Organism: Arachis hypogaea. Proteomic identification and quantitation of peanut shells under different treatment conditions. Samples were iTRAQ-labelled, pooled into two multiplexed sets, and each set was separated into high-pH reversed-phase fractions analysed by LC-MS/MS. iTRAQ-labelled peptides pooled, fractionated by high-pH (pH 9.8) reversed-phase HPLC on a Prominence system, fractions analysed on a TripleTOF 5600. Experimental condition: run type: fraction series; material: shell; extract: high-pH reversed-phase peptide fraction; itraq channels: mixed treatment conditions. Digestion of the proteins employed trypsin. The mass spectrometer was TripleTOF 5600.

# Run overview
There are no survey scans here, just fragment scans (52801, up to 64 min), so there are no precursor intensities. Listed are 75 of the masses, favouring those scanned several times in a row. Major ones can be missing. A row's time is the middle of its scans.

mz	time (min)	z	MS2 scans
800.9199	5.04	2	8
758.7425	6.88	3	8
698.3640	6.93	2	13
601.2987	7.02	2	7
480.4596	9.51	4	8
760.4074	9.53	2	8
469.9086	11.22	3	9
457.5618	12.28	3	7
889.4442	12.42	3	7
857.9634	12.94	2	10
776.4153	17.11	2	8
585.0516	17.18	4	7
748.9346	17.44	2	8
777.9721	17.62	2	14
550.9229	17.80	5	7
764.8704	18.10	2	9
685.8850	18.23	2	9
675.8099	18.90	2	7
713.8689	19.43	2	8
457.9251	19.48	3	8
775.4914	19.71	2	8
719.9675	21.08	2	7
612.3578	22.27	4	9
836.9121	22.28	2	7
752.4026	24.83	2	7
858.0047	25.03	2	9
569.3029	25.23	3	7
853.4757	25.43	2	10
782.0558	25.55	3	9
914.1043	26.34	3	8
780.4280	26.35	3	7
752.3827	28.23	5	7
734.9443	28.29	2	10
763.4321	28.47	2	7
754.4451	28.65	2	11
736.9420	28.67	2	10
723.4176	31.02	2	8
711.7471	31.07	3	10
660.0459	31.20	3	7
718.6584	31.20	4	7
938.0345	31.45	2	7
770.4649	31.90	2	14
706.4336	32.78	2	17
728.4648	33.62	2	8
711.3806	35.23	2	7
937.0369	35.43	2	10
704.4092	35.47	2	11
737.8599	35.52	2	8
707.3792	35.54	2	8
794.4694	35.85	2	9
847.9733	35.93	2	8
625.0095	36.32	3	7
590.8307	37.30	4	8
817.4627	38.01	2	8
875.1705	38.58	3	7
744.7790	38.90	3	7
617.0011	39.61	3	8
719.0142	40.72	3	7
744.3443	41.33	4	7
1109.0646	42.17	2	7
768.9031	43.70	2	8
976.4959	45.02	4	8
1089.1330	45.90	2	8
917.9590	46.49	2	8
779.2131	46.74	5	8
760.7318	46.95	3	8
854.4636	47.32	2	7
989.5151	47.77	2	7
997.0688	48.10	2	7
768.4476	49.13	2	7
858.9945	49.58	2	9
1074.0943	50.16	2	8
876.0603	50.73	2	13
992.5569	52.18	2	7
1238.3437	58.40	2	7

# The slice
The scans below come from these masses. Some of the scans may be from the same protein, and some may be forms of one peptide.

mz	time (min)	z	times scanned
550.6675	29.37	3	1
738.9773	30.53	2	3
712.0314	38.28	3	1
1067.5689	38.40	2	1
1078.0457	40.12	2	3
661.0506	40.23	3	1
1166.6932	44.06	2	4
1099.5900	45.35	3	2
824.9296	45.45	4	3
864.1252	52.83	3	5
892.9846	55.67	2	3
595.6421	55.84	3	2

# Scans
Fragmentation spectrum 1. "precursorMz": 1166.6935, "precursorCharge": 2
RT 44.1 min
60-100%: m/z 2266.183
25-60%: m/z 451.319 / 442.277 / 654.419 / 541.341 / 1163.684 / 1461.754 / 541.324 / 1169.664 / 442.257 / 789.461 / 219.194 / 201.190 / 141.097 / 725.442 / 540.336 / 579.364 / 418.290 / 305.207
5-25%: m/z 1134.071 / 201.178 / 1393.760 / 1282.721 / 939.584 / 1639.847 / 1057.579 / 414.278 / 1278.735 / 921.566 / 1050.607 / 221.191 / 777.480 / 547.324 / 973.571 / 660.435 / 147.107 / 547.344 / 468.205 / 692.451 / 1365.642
Suggested sequence: (itraq8)-HVLATLDDLSAEALGAK(itraq8) [0.99]
Annotation:
414.278 → a1
442.277 → b1
451.319 → y1
541.341 → b2
654.419 → b3
692.451 → y4
921.566 → b6-18
939.584 → b6
1050.607 → y8
1163.684 → y9
1169.664 → b8
1278.735 → y10
1282.721 → b9
1393.760 → y11

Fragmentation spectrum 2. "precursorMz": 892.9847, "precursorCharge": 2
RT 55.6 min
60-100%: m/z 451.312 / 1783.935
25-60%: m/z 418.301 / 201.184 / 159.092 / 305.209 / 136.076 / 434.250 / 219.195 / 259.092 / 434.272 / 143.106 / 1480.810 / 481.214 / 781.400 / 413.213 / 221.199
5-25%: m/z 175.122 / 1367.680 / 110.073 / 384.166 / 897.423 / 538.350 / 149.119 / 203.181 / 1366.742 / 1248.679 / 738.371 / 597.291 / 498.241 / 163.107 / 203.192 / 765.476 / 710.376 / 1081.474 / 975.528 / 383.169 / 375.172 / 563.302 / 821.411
Suggested sequence: (itraq8)-EVAELEFLMFPR [0.70]; alternatively other [0.30]
Annotation:
175.122 → y1
434.250 → b1
975.528 → b6
1366.742 → b9

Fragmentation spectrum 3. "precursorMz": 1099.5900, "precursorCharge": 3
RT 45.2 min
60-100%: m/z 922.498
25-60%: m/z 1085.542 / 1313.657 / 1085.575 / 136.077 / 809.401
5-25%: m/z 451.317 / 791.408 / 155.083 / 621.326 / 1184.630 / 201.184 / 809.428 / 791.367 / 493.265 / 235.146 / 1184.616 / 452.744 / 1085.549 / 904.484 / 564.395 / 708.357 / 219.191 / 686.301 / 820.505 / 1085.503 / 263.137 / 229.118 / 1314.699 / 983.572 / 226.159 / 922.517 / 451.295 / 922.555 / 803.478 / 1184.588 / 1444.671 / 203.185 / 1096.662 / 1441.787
Suggested sequence: (itraq8)-GMQSTIYVEMAPGVSTEDLYQQLK(itraq8) [0.99]
Annotation:
136.077 → immonium Y
226.159 → y1^2
229.118 → internal VE
263.137 → internal YV
451.317 → y1
493.265 → b2
564.395 → y2
621.326 → b3
708.357 → b4
791.408 → b5-18
803.478 → y4-17
809.401 → b5
820.505 → y4
904.484 → b6-18
922.498 → b6
983.572 → y5
1085.549 → b7
1096.662 → y6
1184.630 → b8
1313.657 → b9
1441.787 → y9
1444.671 → b10

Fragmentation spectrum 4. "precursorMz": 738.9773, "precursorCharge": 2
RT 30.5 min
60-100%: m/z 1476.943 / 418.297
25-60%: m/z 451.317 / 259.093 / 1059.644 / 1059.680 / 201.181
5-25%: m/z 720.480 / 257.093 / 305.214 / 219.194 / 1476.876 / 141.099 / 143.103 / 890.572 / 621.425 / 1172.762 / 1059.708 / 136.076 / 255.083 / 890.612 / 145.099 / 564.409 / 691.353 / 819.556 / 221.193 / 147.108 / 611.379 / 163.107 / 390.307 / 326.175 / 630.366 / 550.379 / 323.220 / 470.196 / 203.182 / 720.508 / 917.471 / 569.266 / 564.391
Suggested sequence: (itraq8)-LPDLIAVK(itraq8) [0.99]
Annotation:
305.214 → intact tag
390.307 → a1
418.297 → b1
451.317 → y1
550.379 → y2
621.425 → y3
630.366 → b3
1059.680 → y7

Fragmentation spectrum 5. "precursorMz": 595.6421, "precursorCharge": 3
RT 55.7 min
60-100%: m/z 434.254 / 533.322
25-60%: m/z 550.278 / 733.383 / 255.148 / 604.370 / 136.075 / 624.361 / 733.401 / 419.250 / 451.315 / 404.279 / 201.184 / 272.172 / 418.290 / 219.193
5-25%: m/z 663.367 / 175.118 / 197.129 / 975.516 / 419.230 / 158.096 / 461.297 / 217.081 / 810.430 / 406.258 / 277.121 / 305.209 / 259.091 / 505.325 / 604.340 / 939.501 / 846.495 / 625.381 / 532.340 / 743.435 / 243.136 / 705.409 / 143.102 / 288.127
Suggested sequence: (itraq8)-EVAELEFLMFPR [0.99]
Annotation:
175.118 → y1
255.148 → y2-17
272.172 → y2
305.209 → intact tag
406.258 → a1
434.254 → b1
505.325 → a2
533.322 → b2
550.278 → y4
663.367 → y5
705.409 → a4
733.401 → b4
810.430 → y6
846.495 → b5
975.516 → b6

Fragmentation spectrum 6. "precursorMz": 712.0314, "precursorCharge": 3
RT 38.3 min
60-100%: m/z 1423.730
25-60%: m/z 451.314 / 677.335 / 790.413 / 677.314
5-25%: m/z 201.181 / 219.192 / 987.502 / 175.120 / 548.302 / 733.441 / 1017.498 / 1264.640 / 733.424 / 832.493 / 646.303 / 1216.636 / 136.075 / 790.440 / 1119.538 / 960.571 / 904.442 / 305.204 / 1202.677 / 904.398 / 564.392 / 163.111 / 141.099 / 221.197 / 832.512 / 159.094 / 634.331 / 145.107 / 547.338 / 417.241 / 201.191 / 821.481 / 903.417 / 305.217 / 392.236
Suggested sequence: (itraq8)-ENELQSIIQENDELR [0.99]
Annotation:
175.120 → y1
417.241 → y3
548.302 → b2
646.303 → y5
677.335 → b3
790.413 → b4
903.417 → y7
987.502 → b6-18
1216.636 → y10

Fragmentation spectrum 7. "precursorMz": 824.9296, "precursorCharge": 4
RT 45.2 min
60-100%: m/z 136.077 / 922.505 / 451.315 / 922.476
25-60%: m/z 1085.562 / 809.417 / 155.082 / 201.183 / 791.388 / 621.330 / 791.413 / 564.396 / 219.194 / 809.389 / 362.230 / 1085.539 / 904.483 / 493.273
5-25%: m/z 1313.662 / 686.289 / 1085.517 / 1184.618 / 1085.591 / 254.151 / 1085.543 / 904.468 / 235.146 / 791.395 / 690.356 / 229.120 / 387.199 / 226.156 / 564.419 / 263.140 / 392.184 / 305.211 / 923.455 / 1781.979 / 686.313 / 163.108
The same neutral mass as scan 3, in a different charge state and at about the same time. Recurring here: that scan's b3, b5, b6, b7, b8, b9, y1 and y2.
Suggested sequence: (itraq8)-GMQSTIYVEMAPGVSTEDLYQQLK(itraq8) [0.90]
Annotation:
136.077 → immonium Y
155.082 → internal PG
305.211 → intact tag
362.230 → b1
451.315 → y1
493.273 → b2
564.396 → y2
621.330 → b3
690.356 → b4-18
791.395 → b5-18
809.417 → b5
904.483 → b6-18
922.505 → b6
1085.562 → b7
1184.618 → b8
1313.662 → b9
1781.979 → y13

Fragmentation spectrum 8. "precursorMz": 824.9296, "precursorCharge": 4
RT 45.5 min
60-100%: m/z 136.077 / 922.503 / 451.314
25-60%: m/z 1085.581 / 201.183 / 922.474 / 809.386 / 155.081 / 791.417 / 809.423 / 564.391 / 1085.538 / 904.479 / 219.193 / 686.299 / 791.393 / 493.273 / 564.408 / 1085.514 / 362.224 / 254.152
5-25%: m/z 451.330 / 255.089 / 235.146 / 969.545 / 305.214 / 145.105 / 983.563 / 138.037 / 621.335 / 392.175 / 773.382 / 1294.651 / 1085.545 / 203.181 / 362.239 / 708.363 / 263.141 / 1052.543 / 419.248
The same precursor as scan 7 and at about the same time. Recurring here: scan 7's b1, b2, b3, b5, b6, b7, y1 and y2.
Suggested sequence: (itraq8)-GMQSTIYVEMAPGVSTEDLYQQLK(itraq8) [0.90]
Annotation:
136.077 → immonium Y
254.152 → internal PGV
305.214 → intact tag
362.239 → b1
451.314 → y1
493.273 → b2
564.408 → y2
621.335 → b3
708.363 → b4
791.393 → b5-18
809.423 → b5
904.479 → b6-18
922.503 → b6
1085.545 → b7

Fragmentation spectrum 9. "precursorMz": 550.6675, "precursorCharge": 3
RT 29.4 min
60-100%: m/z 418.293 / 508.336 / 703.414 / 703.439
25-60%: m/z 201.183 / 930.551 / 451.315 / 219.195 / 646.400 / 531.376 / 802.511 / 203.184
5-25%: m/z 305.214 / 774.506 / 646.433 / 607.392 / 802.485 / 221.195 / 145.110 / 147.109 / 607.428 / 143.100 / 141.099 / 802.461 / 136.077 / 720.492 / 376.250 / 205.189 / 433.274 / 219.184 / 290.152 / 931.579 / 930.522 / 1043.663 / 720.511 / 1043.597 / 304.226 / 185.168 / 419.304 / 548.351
Suggested sequence: unknown

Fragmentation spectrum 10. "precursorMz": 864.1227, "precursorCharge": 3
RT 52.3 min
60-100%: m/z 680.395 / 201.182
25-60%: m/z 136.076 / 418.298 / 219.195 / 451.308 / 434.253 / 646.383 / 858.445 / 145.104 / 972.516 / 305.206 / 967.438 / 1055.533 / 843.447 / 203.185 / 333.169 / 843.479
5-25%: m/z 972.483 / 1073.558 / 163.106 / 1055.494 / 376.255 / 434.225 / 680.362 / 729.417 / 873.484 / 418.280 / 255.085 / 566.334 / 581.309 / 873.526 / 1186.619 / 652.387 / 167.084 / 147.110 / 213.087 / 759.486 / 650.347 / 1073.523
Suggested sequence: (itraq8)-EFVYETLLNYGVEYDK(itraq8) [0.99]
Annotation:
136.076 → immonium Y
434.253 → b1
451.308 → y1
566.334 → y2
581.309 → b2
652.387 → a3
680.395 → b3
729.417 → y3
843.447 → b4
858.445 → y4
972.483 → b5
1055.533 → b6-18
1073.558 → b6
1186.619 → b7

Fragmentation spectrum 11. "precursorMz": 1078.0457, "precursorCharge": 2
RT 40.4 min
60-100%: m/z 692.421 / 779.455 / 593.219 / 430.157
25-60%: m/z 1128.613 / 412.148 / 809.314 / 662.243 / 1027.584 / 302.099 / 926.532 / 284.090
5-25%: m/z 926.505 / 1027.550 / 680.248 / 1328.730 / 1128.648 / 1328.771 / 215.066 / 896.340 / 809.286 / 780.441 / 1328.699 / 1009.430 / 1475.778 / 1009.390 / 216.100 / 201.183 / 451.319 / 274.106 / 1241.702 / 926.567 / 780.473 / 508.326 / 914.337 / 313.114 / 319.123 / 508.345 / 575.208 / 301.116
Suggested sequence: (ac)-GDSQYSFSLTTFSPSGK(itraq8) [0.99]
Annotation:
215.066 → b2
274.106 → a3
284.090 → b3-18
302.099 → b3
412.148 → b4-18
430.157 → b4
451.319 → y1
508.345 → y2
575.208 → b5-18
593.219 → b5
662.243 → b6-18
680.248 → b6
692.421 → y4
779.455 → y5
809.314 → b7-18
896.340 → b8-18
914.337 → b8
926.532 → y6
1009.430 → b9-18
1027.584 → y7
1128.613 → y8
1241.702 → y9
1328.730 → y10
1475.778 → y11

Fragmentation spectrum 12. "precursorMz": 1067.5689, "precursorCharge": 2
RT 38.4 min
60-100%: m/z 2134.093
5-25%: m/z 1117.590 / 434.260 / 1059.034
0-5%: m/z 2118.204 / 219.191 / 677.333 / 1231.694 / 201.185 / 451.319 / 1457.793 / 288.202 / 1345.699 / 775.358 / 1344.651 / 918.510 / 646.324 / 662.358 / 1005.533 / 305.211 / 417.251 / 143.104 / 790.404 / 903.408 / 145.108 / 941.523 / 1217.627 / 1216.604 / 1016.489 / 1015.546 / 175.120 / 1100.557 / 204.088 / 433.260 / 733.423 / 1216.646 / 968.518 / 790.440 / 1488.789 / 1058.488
The same neutral mass as scan 6, in a different charge state and at about the same time. Recurring here: that scan's b3, y1, y3 and y7.
Suggested sequence: (itraq8)-ENELQSIIQENDELR [0.99]
Annotation:
175.120 → y1
288.202 → y2
305.211 → intact tag
417.251 → y3
434.260 → b1
646.324 → y5
677.333 → b3
775.358 → y6
790.440 → b4
903.408 → y7
1005.533 → b6
1016.489 → y8
1059.034 → parent-17^2
1216.604 → y10
1231.694 → b8
1344.651 → y11
1488.789 → b10
2134.093 → parent

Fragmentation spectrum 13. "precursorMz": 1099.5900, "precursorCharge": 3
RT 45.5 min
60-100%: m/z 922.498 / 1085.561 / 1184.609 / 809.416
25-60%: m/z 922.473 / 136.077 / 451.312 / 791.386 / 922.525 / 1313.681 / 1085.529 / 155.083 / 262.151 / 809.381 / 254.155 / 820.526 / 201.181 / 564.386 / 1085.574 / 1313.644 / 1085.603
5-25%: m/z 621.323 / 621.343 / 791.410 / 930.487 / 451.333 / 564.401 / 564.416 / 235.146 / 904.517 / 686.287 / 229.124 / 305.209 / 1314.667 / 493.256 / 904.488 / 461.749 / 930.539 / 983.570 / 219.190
The same precursor as scan 3 and at about the same time. Recurring here: scan 3's b5, b6, b7, b8, b9, y1, y2 and y5.
Suggested sequence: (itraq8)-GMQSTIYVEMAPGVSTEDLYQQLK(itraq8) [0.90]
Annotation:
136.077 → immonium Y
155.083 → internal PG
451.312 → y1
564.401 → y2
621.343 → b3
791.410 → b5-18
809.416 → b5
820.526 → y4
904.488 → b6-18
922.498 → b6
983.570 → y5
1085.561 → b7
1184.609 → b8
1313.681 → b9

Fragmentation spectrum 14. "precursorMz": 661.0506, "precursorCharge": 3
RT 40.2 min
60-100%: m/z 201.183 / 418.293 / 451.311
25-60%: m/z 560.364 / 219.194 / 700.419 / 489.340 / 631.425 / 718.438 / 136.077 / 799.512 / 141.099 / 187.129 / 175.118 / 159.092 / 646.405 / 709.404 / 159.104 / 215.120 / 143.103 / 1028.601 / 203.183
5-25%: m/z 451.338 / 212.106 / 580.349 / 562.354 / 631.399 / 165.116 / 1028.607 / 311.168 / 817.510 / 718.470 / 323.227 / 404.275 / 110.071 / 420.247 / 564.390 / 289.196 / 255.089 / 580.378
Suggested sequence: (itraq8)-LAAASVQTLLEEK(itraq8) [0.99]
Annotation:
418.293 → b1
451.311 → y1
489.340 → b2
560.364 → b3
562.354 → y2-18
580.349 → y2
631.399 → b4
700.419 → b5-18
709.404 → y3
718.438 → b5
799.512 → b6-18
817.510 → b6
1028.601 → b8-18

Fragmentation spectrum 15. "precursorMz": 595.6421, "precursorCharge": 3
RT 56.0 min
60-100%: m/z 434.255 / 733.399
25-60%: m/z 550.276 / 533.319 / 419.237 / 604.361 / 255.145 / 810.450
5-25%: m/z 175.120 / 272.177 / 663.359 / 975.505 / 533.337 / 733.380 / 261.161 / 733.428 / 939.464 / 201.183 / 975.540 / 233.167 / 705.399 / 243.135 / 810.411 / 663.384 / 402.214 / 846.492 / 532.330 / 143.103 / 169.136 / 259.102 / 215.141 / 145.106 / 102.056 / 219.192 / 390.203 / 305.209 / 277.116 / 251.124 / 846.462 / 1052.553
The same precursor as scan 5 and at about the same time. Shared peaks include scan 5's b1, b2, b4, b5, y1, y2, y4 and y5.
Suggested sequence: (itraq8)-EVAELEFLMFPR [0.99]
Annotation:
175.120 → y1
255.145 → y2-17
272.177 → y2
277.116 → internal EF
305.209 → intact tag
390.203 → internal LEF
402.214 → y3-17
419.237 → y3
434.255 → b1
533.319 → b2
550.276 → y4
604.361 → b3
663.359 → y5
733.399 → b4
846.492 → b5
939.464 → y7
975.540 → b6
1052.553 → y8

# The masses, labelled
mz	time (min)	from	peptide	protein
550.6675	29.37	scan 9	unlabelled	-
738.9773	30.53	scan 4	(itraq8)-LPDLIAVK(itraq8)	Semialdehyde dehydrogenase NAD-binding domain-containing protein (A0A445B796)
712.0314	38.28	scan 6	(itraq8)-ENELQSIIQENDELR	WEB family protein (A0A445A763)
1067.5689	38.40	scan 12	(itraq8)-ENELQSIIQENDELR	WEB family protein (A0A445A763)
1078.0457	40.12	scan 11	(ac)-GDSQYSFSLTTFSPSGK(itraq8)	Proteasome alpha-type subunits domain-containing protein (A0A445CH21)
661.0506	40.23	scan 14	(itraq8)-LAAASVQTLLEEK(itraq8)	WEB family protein (A0A445A763)
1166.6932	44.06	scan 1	(itraq8)-HVLATLDDLSAEALGAK(itraq8)	glycine--tRNA ligase (A0A445D9W9)
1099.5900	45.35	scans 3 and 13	(itraq8)-GMQSTIYVEMAPGVSTEDLYQQLK(itraq8)	Semialdehyde dehydrogenase NAD-binding domain-containing protein (A0A445B796)
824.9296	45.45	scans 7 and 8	(itraq8)-GMQSTIYVEMAPGVSTEDLYQQLK(itraq8)	Semialdehyde dehydrogenase NAD-binding domain-containing protein (A0A445B796)
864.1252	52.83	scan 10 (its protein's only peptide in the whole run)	(itraq8)-EFVYETLLNYGVEYDK(itraq8)	Band 7 domain-containing protein (A0A445DNM7) (rests on one peptide)
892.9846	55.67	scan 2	(itraq8)-EVAELEFLMFPR (uncertain)	glycine--tRNA ligase (A0A445D9W9), if the peptide is right
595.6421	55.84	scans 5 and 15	(itraq8)-EVAELEFLMFPR	glycine--tRNA ligase (A0A445D9W9)

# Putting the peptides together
- Scans 1, 5 and 15: 2 peptides of glycine--tRNA ligase (Ahy_A04g017085, A0A445D9W9). These scans cover residues 232-248 and 358-369 of its 469 residues. Scan 2 may belong here too.
- Scans 3, 4, 7, 8 and 13: 2 peptides of Semialdehyde dehydrogenase NAD-binding domain-containing protein (Ahy_A10g049498, A0A445B796). These scans cover residues 93-100 and 306-329 of its 411 residues.
- Scans 6, 12 and 14: 2 peptides of WEB family protein (Ahy_B03g067580, A0A445A763). These scans cover residues 428-440 and 627-641 of its 847 residues.